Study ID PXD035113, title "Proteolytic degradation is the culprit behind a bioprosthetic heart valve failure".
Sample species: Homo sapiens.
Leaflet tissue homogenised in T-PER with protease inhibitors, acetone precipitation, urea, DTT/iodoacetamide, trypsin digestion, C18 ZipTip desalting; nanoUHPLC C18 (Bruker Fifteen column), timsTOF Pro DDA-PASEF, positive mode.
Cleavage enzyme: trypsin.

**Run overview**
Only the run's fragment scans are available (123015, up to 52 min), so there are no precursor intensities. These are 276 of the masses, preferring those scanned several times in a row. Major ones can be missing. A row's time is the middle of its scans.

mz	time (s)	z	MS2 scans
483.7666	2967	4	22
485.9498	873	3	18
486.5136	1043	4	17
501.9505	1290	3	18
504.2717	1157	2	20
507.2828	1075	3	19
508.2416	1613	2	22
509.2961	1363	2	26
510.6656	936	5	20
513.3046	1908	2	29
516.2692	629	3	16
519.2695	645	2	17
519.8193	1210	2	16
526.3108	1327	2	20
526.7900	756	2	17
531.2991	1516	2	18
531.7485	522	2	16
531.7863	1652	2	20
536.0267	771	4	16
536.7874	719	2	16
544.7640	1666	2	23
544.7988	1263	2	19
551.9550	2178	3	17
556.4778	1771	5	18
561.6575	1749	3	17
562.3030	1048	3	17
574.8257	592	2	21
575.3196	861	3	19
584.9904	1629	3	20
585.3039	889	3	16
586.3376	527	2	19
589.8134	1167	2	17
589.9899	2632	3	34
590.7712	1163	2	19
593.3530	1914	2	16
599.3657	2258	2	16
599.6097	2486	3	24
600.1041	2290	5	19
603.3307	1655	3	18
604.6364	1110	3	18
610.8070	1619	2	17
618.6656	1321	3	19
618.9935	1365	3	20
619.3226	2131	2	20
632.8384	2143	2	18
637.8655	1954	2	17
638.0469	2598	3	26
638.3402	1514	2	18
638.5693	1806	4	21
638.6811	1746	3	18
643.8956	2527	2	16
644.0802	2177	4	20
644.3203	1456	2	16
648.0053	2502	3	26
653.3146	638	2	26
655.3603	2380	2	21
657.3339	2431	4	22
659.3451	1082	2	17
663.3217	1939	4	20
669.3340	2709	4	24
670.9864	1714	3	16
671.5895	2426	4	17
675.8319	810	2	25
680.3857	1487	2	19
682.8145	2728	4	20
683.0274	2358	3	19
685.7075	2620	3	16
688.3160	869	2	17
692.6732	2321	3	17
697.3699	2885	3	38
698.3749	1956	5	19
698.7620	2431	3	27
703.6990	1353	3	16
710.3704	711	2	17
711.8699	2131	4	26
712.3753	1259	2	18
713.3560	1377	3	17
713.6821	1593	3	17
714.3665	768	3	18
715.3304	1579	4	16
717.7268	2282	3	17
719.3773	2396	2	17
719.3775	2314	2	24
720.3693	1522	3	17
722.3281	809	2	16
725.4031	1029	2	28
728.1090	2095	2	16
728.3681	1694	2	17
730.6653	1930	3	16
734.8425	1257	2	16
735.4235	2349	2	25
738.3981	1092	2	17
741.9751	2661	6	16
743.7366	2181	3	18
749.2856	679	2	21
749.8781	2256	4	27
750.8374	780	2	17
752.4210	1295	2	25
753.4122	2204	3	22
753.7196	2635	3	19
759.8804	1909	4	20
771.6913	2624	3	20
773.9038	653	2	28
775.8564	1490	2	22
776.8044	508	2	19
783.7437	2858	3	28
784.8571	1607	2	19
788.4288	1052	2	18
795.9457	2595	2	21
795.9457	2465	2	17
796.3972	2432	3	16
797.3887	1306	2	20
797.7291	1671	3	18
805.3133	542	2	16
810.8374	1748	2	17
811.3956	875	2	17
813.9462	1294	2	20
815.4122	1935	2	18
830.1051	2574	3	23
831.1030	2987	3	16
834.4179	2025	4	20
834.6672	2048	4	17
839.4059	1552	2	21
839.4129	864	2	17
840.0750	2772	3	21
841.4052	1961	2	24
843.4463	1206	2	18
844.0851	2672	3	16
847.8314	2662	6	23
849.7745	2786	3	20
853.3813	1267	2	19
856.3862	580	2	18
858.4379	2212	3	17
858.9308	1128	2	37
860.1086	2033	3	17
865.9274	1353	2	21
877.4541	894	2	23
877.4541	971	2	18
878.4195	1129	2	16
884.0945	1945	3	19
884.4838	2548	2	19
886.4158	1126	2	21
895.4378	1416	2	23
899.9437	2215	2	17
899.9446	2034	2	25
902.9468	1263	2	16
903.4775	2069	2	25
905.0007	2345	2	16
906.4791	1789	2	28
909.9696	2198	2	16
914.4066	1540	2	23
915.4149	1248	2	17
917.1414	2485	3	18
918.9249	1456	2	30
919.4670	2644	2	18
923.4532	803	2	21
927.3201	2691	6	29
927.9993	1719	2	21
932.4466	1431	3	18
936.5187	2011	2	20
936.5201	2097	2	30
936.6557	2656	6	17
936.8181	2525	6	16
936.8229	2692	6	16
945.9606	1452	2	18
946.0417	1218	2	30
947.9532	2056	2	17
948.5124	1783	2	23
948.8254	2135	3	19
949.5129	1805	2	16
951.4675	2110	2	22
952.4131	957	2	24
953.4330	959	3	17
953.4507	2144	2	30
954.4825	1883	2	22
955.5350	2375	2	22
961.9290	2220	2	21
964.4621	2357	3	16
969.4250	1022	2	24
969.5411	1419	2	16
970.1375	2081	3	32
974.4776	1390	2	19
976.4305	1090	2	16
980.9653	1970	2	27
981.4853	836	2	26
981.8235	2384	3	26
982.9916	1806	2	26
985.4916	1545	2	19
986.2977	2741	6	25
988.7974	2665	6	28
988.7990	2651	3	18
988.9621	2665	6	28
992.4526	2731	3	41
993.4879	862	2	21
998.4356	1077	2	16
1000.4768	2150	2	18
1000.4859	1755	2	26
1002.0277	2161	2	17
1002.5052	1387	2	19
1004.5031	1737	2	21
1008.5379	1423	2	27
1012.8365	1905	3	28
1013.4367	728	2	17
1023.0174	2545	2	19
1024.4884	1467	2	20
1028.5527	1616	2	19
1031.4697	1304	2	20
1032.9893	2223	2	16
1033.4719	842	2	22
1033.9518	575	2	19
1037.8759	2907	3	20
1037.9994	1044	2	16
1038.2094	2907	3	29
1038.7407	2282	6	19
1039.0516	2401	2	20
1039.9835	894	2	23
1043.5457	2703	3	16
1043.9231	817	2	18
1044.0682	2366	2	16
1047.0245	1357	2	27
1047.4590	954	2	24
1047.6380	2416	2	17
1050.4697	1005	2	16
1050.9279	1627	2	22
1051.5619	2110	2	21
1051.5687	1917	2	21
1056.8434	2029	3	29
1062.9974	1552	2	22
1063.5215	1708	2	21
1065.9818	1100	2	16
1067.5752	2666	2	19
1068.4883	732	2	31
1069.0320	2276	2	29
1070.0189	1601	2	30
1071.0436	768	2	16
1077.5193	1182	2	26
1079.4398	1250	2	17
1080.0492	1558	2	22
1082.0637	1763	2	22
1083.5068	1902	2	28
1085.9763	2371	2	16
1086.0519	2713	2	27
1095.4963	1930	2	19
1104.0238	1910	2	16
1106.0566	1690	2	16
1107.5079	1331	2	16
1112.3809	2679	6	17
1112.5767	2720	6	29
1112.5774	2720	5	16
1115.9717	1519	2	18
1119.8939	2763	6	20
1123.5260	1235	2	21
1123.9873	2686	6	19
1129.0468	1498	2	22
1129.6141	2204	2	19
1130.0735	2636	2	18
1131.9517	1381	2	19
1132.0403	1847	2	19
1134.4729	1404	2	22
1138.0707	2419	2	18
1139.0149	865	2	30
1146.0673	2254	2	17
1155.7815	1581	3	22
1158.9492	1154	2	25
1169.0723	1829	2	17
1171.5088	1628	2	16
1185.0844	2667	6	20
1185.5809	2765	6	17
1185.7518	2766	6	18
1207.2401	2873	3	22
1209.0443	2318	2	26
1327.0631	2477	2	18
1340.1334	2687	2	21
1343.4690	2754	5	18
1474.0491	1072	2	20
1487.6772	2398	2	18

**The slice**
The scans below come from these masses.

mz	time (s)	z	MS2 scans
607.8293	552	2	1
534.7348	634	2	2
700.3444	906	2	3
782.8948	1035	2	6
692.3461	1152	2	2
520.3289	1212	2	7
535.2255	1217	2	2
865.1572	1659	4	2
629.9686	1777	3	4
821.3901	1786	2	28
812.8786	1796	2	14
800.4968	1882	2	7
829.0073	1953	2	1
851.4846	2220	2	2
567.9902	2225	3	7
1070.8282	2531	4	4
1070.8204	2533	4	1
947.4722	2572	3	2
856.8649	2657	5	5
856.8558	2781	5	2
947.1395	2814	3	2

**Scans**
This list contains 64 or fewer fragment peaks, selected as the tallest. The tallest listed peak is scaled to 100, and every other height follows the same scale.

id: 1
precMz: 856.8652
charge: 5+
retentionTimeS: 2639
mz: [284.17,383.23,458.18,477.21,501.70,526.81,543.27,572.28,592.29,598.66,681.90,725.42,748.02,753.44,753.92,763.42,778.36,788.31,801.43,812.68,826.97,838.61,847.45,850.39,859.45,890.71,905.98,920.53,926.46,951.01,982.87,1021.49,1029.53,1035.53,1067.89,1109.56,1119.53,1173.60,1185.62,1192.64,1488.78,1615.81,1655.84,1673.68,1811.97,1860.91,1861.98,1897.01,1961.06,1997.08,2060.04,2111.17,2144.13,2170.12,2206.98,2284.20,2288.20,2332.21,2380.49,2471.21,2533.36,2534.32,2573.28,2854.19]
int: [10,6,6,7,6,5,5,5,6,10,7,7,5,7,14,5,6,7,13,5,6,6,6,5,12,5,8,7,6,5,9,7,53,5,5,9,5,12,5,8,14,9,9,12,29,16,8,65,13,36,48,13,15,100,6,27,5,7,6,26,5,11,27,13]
Candidates, best first: {"MTDKNFLGRPVEVLLNDDLIVSTGFGSGLATVHVTTVVHK": "60%", "another sequence or form": "40%"}
Peak annotations:
  284.17 y2
  920.53 y8
  753.44 y15++
  826.97 y16++
  905.98 y18++
  1997.08 y20
  1029.53 b18++
  2284.20 b20
  1488.78 b28++
  383.23 y7-H2O++
  572.28 b10-NH3++

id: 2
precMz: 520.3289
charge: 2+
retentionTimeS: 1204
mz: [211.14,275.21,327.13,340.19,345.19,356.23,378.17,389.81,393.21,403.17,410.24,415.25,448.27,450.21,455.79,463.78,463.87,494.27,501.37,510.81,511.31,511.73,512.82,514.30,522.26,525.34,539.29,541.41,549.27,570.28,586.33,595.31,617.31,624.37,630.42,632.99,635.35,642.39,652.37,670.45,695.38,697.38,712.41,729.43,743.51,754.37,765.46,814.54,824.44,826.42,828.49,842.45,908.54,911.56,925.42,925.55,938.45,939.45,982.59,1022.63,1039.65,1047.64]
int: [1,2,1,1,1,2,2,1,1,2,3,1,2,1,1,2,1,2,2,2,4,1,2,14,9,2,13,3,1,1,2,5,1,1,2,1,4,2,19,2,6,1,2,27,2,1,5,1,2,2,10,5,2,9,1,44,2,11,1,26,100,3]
Candidates, best first: not identified

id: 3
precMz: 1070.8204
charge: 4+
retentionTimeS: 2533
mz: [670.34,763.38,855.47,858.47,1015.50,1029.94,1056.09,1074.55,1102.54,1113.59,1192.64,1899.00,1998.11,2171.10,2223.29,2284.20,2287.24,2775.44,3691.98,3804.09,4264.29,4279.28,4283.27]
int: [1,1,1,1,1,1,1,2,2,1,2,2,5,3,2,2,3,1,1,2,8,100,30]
Candidates, best first: {"MTDKNFLGRPVEVLLNDDLIVSTGFGSGLATVHVTTVVHK": "60%", "another sequence or form": "40%"}
Peak annotations:
  855.47 y17++
  2171.10 b19
  2284.20 b20
  2775.44 b25

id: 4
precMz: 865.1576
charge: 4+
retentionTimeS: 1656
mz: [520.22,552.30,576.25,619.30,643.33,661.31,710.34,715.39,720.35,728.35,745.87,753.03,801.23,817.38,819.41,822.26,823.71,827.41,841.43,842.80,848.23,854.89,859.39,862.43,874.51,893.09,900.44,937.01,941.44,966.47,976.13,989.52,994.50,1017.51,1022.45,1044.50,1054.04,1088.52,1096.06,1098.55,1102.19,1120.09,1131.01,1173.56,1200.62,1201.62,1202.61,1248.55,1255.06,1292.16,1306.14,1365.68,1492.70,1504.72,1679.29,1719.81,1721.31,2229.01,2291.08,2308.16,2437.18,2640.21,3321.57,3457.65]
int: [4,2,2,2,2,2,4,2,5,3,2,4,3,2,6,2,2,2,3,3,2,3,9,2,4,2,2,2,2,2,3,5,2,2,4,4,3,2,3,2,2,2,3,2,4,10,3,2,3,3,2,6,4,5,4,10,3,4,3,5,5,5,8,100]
Candidates, best first: {"HGMTLTSMYQNSNIQIHHYPN[+0.9840]GIVTVNC[+57.0215]AR": "60%", "HGMTLTSMYQNSN[+0.9840]IQIHHYPNGIVTVNC[+57.0215]AR": "15%", "HGMTLTSMYQNSNIQ[+0.9840]IHHYPNGIVTVNC[+57.0215]AR": "5%", "another sequence or form": "20%"}
Positional isomers that this scan does not fully resolve.
Peak annotations for the leading candidate:
  520.22 y4
  619.30 y5
  720.35 y6
  819.41 y7
  989.52 y9
  1201.62 y11
  1054.04 y18++
  2308.16 y20
  1365.68 y23++
  1088.52 y28+++
  728.35 b7
  859.39 b8
  1022.45 b9
  753.03 b19+++
  823.71 b21+++
  2291.08 y20-NH3
  710.34 b7-H2O
  1255.06 b22-NH3++
  3457.65 prec

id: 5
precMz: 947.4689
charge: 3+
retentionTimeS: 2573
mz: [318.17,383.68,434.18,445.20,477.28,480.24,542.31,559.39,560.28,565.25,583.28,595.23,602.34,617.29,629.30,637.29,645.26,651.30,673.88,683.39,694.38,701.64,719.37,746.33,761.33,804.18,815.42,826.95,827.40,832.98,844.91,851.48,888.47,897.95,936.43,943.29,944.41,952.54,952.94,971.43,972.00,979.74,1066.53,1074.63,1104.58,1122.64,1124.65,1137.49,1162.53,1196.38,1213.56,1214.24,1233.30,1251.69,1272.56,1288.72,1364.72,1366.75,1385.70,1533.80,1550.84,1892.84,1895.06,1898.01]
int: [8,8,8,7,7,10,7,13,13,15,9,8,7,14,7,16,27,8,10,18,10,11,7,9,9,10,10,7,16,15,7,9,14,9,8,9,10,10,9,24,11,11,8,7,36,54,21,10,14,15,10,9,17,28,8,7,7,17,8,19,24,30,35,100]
Candidates, best first: {"YGGGFYSTQDTIN[+0.9840]AIEGLTEYSLLVK": "85%", "another sequence or form": "15%"}
Peak annotations:
  559.39 y5
  851.48 y7
  952.54 y8
  1122.64 y10
  1251.69 y11
  1550.84 y14
  645.26 b6
  673.88 y12-H2O++
  1533.80 y14-NH3
  1272.56 b12-H2O

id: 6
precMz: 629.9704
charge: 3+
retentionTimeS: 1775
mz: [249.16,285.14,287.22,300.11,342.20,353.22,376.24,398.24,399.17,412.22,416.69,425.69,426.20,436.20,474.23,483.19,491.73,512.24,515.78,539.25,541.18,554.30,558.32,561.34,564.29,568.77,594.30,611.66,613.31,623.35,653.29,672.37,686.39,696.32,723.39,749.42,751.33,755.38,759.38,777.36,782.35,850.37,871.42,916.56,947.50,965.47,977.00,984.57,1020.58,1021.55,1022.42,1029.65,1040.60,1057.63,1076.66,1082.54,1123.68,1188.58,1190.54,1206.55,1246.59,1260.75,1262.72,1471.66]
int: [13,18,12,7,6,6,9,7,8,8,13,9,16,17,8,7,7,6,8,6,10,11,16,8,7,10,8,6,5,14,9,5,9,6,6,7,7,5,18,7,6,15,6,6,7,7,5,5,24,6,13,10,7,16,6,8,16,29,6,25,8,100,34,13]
Candidates, best first: {"FHLNAVALGDGGHYTC[+57.0215]R": "85%", "another sequence or form": "15%"}
Peak annotations:
  436.20 y3
  850.37 y7
  425.69 y7++
  483.19 y8++
  1022.42 y9
  1206.55 y11
  653.29 y12++
  285.14 b2
  416.69 y7-H2O++

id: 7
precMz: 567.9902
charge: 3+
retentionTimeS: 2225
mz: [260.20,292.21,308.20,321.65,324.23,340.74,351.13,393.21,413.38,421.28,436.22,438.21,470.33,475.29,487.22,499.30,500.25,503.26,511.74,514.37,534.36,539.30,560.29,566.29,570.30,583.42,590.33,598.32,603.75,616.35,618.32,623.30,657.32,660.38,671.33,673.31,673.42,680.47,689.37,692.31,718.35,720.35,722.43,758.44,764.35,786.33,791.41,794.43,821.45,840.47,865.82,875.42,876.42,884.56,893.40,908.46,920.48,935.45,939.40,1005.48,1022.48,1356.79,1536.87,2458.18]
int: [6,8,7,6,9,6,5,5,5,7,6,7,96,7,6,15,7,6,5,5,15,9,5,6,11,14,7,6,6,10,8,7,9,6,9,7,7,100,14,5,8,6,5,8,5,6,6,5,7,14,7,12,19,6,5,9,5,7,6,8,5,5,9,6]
Candidates, best first: {"FNDKLAEGFPLPLLK": "99%"}
Peak annotations:
  260.20 y2
  470.33 y4
  583.42 y5
  292.21 y5++
  680.47 y6
  340.74 y6++
  884.56 y8
  618.32 b5
  689.37 b6
  875.42 b8
  438.21 b8++
  1022.48 b9
  511.74 b9++
  560.29 b10++
  1536.87 y14-H2O
  487.22 b4-H2O
  1005.48 b9-NH3
  590.33 a5
  308.20 PLP internal
  324.23 LPL internal
  421.28 PLPL internal
  534.36 PLPLL internal

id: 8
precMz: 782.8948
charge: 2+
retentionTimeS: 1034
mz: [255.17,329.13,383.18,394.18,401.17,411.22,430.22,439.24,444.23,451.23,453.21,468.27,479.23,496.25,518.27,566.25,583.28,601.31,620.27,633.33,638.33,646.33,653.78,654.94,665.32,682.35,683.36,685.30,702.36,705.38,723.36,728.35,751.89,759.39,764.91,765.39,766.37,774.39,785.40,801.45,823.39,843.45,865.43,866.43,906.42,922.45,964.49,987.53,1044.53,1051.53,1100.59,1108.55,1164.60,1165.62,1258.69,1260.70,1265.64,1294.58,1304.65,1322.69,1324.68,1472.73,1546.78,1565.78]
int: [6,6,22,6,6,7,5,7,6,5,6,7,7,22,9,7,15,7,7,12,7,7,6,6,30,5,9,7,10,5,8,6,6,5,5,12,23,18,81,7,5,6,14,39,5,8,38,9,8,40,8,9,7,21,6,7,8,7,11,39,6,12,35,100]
Candidates, best first: {"[+57.0215]-GQGTLSVVTM[+15.9949]YHAK": "60%", "another sequence or form": "40%"}
Peak annotations:
  518.27 y4
  665.32 y5
  766.37 y6
  865.43 y7
  964.49 y8
  1051.53 y9
  1164.60 y10
  1265.64 y11
  633.33 y11++
  1322.69 y12
  401.17 b4
  601.31 y5-CH4SO
  702.36 y6-CH4SO
  987.53 y9-CH4SO
  1304.65 y12-H2O
  496.25 b5-H2O
  583.28 b6-H2O
  682.35 b7-H2O
  774.39 prec-NH3++

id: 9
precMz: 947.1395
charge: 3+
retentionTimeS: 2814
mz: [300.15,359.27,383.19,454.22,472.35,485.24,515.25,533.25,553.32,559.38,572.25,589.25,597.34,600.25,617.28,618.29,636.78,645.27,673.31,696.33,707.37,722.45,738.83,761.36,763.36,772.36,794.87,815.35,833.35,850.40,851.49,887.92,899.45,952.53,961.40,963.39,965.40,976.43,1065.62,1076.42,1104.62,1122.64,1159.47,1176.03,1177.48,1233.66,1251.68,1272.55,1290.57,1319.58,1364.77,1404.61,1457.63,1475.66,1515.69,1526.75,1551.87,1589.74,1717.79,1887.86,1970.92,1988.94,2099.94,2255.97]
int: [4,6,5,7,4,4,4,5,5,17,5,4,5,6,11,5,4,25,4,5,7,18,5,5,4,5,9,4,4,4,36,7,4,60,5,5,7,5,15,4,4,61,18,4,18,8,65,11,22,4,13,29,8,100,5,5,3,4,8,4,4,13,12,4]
Relative to scan 5, the neutral mass is about 0.99 Da lighter. Recurring here: that scan's b6, y5, y7, y8, y10 and y11.
Candidates, best first: {"YGGGFYSTQDTINAIEGLTEYSLLVK": "99%"}
Peak annotations:
  359.27 y3
  472.35 y4
  559.38 y5
  722.45 y6
  851.49 y7
  952.53 y8
  1065.62 y9
  1122.64 y10
  1251.68 y11
  1364.77 y12
  645.27 b6
  833.35 b8
  961.40 b9
  1076.42 b10
  1177.48 b11
  1290.57 b12
  1404.61 b13
  1475.66 b14
  1717.79 b16
  1887.86 b18
  1988.94 b19
  1104.62 y10-H2O
  553.32 y10-NH3++
  1233.66 y11-H2O
  815.35 b8-H2O
  1159.47 b11-H2O
  1272.55 b12-H2O
  1457.63 b14-H2O
  1970.92 b19-H2O
  2099.94 b20-H2O
  300.15 IEG internal

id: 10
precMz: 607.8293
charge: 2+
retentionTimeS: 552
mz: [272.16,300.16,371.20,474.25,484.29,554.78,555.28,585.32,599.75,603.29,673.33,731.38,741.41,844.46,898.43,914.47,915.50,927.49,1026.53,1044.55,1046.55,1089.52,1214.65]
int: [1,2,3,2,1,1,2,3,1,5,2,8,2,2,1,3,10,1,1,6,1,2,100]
Candidates, best first: {"[+57.0215]-LEALKENGGAR": "85%", "another sequence or form": "15%"}
Peak annotations:
  474.25 y5
  603.29 y6
  731.38 y7
  844.46 y8
  915.50 y9
  1044.55 y10
  300.16 b2
  371.20 b3
  484.29 b4
  741.41 b6
  1026.53 y10-H2O
  272.16 a2
  1214.65 prec

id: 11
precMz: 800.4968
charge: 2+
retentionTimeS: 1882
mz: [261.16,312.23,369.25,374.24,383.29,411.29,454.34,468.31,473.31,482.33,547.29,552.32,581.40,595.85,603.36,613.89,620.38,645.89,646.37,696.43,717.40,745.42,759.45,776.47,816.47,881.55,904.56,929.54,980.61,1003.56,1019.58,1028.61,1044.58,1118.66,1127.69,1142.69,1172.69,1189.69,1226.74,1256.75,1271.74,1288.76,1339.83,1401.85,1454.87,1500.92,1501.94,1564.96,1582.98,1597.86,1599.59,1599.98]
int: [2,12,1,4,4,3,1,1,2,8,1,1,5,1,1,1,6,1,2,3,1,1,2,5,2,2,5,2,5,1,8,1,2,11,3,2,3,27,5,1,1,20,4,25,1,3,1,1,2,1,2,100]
Candidates, best first: {"VVLVAVDKGVFVLNK": "99%"}
Peak annotations:
  261.16 y2
  374.24 y3
  473.31 y4
  620.38 y5
  776.47 y7
  904.56 y8
  1019.58 y9
  1118.66 y10
  1189.69 y11
  1288.76 y12
  1401.85 y13
  1500.92 y14
  312.23 b3
  411.29 b4
  482.33 b5
  581.40 b6
  696.43 b7
  881.55 b9
  980.61 b10
  1127.69 b11
  1226.74 b12
  613.89 b12++
  1339.83 b13
  603.36 y5-NH3
  759.45 y7-NH3
  1172.69 y11-NH3
  1271.74 y12-NH3
  454.34 a5
  1599.98 prec

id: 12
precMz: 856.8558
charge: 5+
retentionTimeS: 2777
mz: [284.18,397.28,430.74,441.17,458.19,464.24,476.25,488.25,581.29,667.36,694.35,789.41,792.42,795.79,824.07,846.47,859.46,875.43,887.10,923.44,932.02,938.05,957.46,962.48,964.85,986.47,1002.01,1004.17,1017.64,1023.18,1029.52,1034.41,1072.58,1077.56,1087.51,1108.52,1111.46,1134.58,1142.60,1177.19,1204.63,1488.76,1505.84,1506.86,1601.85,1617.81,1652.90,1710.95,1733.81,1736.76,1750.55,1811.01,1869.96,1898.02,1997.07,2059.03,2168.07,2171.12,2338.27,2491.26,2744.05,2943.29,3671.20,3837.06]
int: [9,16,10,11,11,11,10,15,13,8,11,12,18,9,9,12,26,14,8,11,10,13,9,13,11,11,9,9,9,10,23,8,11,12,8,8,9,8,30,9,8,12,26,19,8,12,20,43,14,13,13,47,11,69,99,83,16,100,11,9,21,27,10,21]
Candidates, best first: {"MTDKNFLGRPVEVLLNDDLIVSTGFGSGLATVHVTTVVHK": "90%"}
Peak annotations:
  1505.84 y15
  1652.90 y16
  1898.02 y19
  1997.07 y20
  2338.27 y23
  964.85 y28+++
  1029.52 b18++
  2171.12 b19
  1142.60 b20++
  1488.76 b28++
  846.47 y17-H2O++
  792.42 b14-NH3++
  458.19 LNDD internal

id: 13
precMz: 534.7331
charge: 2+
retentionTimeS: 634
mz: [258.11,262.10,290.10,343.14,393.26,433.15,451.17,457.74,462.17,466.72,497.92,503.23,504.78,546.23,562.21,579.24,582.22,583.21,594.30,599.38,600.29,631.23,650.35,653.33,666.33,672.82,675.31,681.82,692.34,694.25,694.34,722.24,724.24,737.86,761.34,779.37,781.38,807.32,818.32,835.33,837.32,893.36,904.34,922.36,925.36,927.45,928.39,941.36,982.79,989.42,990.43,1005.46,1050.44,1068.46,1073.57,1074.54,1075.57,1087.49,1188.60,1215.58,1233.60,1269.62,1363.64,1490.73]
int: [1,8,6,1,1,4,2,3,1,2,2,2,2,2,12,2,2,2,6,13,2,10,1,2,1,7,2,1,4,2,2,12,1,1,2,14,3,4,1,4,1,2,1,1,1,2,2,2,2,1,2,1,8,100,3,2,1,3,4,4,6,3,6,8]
Candidates, best first: no reliable match

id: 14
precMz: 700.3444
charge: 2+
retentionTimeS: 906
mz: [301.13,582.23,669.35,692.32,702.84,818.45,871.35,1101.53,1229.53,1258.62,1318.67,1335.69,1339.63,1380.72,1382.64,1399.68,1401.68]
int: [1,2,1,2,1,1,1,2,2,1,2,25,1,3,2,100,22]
Candidates, best first: {"RYM[+15.9949]DGMTVGVVR": "60%", "another sequence or form": "40%"}
Peak annotations:
  818.45 y8
  582.23 b4
  871.35 b7
  1399.68 prec

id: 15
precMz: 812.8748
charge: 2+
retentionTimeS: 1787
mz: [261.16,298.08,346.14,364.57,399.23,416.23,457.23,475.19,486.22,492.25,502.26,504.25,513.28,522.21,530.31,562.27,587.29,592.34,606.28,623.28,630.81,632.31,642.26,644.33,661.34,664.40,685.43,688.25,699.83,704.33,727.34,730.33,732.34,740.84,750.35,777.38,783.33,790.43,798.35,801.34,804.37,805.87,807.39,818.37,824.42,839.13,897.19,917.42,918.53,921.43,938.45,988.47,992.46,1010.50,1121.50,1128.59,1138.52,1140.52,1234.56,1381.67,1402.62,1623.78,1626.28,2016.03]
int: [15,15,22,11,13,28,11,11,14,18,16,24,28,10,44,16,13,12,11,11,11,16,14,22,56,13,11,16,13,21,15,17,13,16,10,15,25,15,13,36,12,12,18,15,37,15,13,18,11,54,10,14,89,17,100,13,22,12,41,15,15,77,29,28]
Candidates, best first: unassigned

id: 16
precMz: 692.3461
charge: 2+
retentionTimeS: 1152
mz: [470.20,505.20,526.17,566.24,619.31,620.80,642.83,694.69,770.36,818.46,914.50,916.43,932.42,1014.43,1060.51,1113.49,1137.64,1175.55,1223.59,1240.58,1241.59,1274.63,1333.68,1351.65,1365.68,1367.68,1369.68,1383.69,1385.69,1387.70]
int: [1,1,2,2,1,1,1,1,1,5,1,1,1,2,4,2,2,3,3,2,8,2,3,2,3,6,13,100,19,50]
Candidates, best first: {"RYMDGMTVGVVR": "60%", "another sequence or form": "40%"}
Peak annotations:
  818.46 y8
  566.24 b4
  1383.69 prec

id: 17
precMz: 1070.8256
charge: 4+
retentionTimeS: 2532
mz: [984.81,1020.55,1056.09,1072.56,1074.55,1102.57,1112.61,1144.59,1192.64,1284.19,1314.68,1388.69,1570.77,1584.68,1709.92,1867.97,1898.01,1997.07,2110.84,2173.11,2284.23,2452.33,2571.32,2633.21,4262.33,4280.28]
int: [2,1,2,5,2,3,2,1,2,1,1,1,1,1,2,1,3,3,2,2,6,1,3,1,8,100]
Candidates, best first: {"MTDKNFLGRPVEVLLNDDLIVSTGFGSGLATVHVTTVVHK": "60%", "another sequence or form": "40%"}
Peak annotations:
  1709.92 y17
  1898.01 y19
  1997.07 y20
  1284.19 y25++
  1388.69 b12
  2284.23 b20
  2571.32 b23
  1314.68 b24++
  2452.33 b22-H2O

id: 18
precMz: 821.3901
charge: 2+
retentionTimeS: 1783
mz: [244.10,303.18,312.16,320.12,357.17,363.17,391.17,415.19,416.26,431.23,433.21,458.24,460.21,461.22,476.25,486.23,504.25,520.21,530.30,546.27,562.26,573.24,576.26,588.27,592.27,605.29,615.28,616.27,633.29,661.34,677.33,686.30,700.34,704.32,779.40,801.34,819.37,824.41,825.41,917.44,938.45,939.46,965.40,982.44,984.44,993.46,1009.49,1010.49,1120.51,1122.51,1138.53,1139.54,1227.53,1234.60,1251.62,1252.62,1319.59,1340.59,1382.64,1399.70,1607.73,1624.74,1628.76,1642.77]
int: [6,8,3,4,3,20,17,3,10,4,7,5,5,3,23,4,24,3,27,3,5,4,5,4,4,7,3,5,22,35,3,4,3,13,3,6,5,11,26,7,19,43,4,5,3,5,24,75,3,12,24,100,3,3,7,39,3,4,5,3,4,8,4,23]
Candidates, best first: {"AGDFLEANYMNLQR": "99%"}
Peak annotations:
  303.18 y2
  416.26 y3
  530.30 y4
  661.34 y5
  824.41 y6
  938.45 y7
  1009.49 y8
  1138.53 y9
  1251.62 y10
  244.10 b3
  391.17 b4
  504.25 b5
  633.29 b6
  704.32 b7
  461.22 y7-NH3++
  1120.51 y9-H2O
  1234.60 y10-NH3
  486.23 b5-H2O
  615.28 b6-H2O
  686.30 b7-H2O
  801.34 b8-NH3
  363.17 a4
  476.25 a5
  605.29 a6
  320.12 GDF internal

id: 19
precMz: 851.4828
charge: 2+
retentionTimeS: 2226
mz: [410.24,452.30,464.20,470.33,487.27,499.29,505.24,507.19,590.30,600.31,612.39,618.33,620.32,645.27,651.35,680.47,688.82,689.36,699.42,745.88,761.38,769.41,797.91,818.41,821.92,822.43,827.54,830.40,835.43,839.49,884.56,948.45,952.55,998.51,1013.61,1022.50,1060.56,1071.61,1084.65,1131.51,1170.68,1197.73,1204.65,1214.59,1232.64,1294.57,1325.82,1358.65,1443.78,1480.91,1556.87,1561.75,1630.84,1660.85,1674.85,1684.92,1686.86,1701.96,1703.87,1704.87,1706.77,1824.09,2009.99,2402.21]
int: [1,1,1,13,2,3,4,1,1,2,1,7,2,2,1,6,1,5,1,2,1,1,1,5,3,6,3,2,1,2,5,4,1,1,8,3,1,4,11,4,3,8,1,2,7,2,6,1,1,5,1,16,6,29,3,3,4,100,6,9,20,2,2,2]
The same neutral mass as scan 7, in a different charge state and at about the same time. Recurring here: that scan's b5, b6, b9, y4, y6 and y8.
Candidates, best first: {"FNDKLAEGFPLPLLK": "99%"}
Peak annotations:
  470.33 y4
  680.47 y6
  827.54 y7
  884.56 y8
  1013.61 y9
  1084.65 y10
  1197.73 y11
  1325.82 y12
  505.24 b4
  618.33 b5
  689.36 b6
  818.41 b7
  1022.50 b9
  1232.64 b11
  600.31 b5-H2O
  1204.65 a11
  1701.96 prec

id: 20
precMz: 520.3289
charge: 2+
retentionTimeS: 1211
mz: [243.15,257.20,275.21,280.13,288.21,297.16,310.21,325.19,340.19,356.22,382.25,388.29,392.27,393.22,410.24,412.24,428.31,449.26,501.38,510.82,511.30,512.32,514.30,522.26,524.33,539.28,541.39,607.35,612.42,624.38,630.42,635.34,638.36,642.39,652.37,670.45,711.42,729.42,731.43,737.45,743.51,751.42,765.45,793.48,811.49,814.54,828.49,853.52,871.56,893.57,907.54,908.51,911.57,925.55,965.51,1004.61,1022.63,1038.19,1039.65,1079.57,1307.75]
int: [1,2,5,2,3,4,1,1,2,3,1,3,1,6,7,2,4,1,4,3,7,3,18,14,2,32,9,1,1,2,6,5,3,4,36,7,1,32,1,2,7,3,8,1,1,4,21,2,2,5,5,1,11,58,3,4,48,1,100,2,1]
Candidates, best first: {"NS[-18.0106]IIEIIKK": "50%", "NS[-18.0106]IEIIIKK": "25%", "another sequence or form": "25%"}
The order of two neighbouring residues is in doubt.
Peak annotations for the leading candidate:
  275.21 y2
  388.29 y3
  501.38 y4
  630.42 y5
  743.51 y6
  297.16 b3
  410.24 b4
  539.28 b5
  652.37 b6
  765.45 b7
  257.20 y2-H2O
  612.42 y5-H2O
  280.13 b3-NH3
  393.22 b4-NH3
  522.26 b5-NH3
  635.34 b6-NH3
  382.25 a4
  624.38 a6
  737.45 a7
  1039.65 prec
  356.22 IIE internal

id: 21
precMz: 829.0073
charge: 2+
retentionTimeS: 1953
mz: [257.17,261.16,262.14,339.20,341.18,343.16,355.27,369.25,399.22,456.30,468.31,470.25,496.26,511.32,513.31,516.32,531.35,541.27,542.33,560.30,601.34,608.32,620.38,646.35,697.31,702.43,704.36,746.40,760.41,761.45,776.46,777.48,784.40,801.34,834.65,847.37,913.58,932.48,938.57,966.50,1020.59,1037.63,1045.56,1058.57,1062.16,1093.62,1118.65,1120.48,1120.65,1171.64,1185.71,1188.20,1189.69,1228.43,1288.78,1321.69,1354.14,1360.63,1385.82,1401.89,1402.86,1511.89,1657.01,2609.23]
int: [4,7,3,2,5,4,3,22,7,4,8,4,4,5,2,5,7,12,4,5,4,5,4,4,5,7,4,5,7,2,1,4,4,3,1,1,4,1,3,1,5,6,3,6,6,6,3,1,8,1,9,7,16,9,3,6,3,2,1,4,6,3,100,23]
Candidates, best first: {"[+57.0215]-VVLVAVDKGVFVLNK": "40%", "another sequence or form": "60%"}
Peak annotations:
  620.38 y5
  776.46 y7
  1118.65 y10
  1189.69 y11
  1288.78 y12
  369.25 b3
  468.31 b4
  938.57 b9
  1037.63 b10
  1020.59 b10-NH3
  1657.01 prec

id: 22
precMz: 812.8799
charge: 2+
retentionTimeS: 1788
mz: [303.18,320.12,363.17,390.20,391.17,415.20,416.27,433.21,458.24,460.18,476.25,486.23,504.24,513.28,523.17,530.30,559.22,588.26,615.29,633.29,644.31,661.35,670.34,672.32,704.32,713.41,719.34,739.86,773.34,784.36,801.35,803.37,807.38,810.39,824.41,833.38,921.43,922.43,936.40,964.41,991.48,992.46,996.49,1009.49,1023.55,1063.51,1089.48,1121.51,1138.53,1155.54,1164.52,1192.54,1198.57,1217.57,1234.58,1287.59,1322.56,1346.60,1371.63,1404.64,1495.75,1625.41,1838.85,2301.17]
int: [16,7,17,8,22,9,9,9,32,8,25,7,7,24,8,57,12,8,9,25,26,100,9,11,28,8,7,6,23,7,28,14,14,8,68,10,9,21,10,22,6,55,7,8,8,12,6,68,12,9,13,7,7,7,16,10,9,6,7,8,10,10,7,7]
Against scan 18, the neutral mass is about 17.02 Da lighter. Shared peaks include that scan's b5, b6, b7, y2, y3, y4, y5 and y6. Moved by the same mass: that scan's y7 to 921.43, y8 to 992.46, y9 to 1121.51, y10 to 1234.58.
Candidates, best first: {"AGDFLEAN[-17.0265]YMNLQR": "90%"}
Peak annotations:
  303.18 y2
  416.27 y3
  530.30 y4
  661.35 y5
  824.41 y6
  921.43 y7
  992.46 y8
  1121.51 y9
  1234.58 y10
  391.17 b4
  504.24 b5
  633.29 b6
  704.32 b7
  801.35 b8
  964.41 b9
  1322.56 b12
  513.28 y4-NH3
  644.31 y5-NH3
  807.38 y6-NH3
  1217.57 y10-NH3
  486.23 b5-H2O
  363.17 a4
  320.12 GDF internal
  390.20 FLE internal
  433.21 GDFL internal

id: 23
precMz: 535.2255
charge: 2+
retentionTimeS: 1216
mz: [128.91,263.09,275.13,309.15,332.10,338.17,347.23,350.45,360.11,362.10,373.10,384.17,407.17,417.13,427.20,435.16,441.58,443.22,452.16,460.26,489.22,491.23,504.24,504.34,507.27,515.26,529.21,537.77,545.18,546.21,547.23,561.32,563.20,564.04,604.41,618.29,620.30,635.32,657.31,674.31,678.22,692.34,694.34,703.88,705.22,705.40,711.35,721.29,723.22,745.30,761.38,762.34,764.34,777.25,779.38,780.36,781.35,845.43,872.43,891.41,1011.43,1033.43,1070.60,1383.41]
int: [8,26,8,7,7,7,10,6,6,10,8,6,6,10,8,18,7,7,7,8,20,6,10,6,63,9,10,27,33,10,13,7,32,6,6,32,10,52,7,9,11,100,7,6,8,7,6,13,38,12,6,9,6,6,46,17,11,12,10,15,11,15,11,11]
Candidates, best first: {"C[+39.9949]FSGQC[+57.0215]ISK": "65%", "another sequence or form": "35%"}
Peak annotations:
  347.23 y3
  507.27 y4
  635.32 y5
  692.34 y6
  779.38 y7
  563.20 b5
  723.22 b6
  618.29 y5-NH3
  309.15 y5-H2O++
  338.17 y6-NH3++
  761.38 y7-H2O
  762.34 y7-NH3
  360.11 b3-H2O
  417.13 b4-H2O
  545.18 b5-H2O
  705.22 b6-H2O
  263.09 a2

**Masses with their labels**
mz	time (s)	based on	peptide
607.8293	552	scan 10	[+57.0215]-LEALKENGGAR
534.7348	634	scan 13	unassigned
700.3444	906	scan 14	RYM[+15.9949]DGMTVGVVR (uncertain)
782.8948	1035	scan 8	[+57.0215]-GQGTLSVVTM[+15.9949]YHAK (uncertain)
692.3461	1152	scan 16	RYMDGMTVGVVR (uncertain)
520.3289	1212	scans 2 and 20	NS[-18.0106]IIEIIKK (only a guess)
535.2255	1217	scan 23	C[+39.9949]FSGQC[+57.0215]ISK (uncertain)
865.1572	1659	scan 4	HGMTLTSMYQNSNIQIHHYPN[+0.9840]GIVTVNC[+57.0215]AR (site uncertain)
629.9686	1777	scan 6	FHLNAVALGDGGHYTC[+57.0215]R
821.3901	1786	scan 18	AGDFLEANYMNLQR
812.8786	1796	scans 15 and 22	AGDFLEAN[-17.0265]YMNLQR
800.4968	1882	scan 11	VVLVAVDKGVFVLNK
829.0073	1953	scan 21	[+57.0215]-VVLVAVDKGVFVLNK (only a guess)
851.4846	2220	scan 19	FNDKLAEGFPLPLLK
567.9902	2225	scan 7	FNDKLAEGFPLPLLK
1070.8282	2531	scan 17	MTDKNFLGRPVEVLLNDDLIVSTGFGSGLATVHVTTVVHK (uncertain)
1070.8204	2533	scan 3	MTDKNFLGRPVEVLLNDDLIVSTGFGSGLATVHVTTVVHK (uncertain)
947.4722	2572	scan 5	YGGGFYSTQDTIN[+0.9840]AIEGLTEYSLLVK
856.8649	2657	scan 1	MTDKNFLGRPVEVLLNDDLIVSTGFGSGLATVHVTTVVHK (uncertain)
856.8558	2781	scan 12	MTDKNFLGRPVEVLLNDDLIVSTGFGSGLATVHVTTVVHK
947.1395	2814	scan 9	YGGGFYSTQDTINAIEGLTEYSLLVK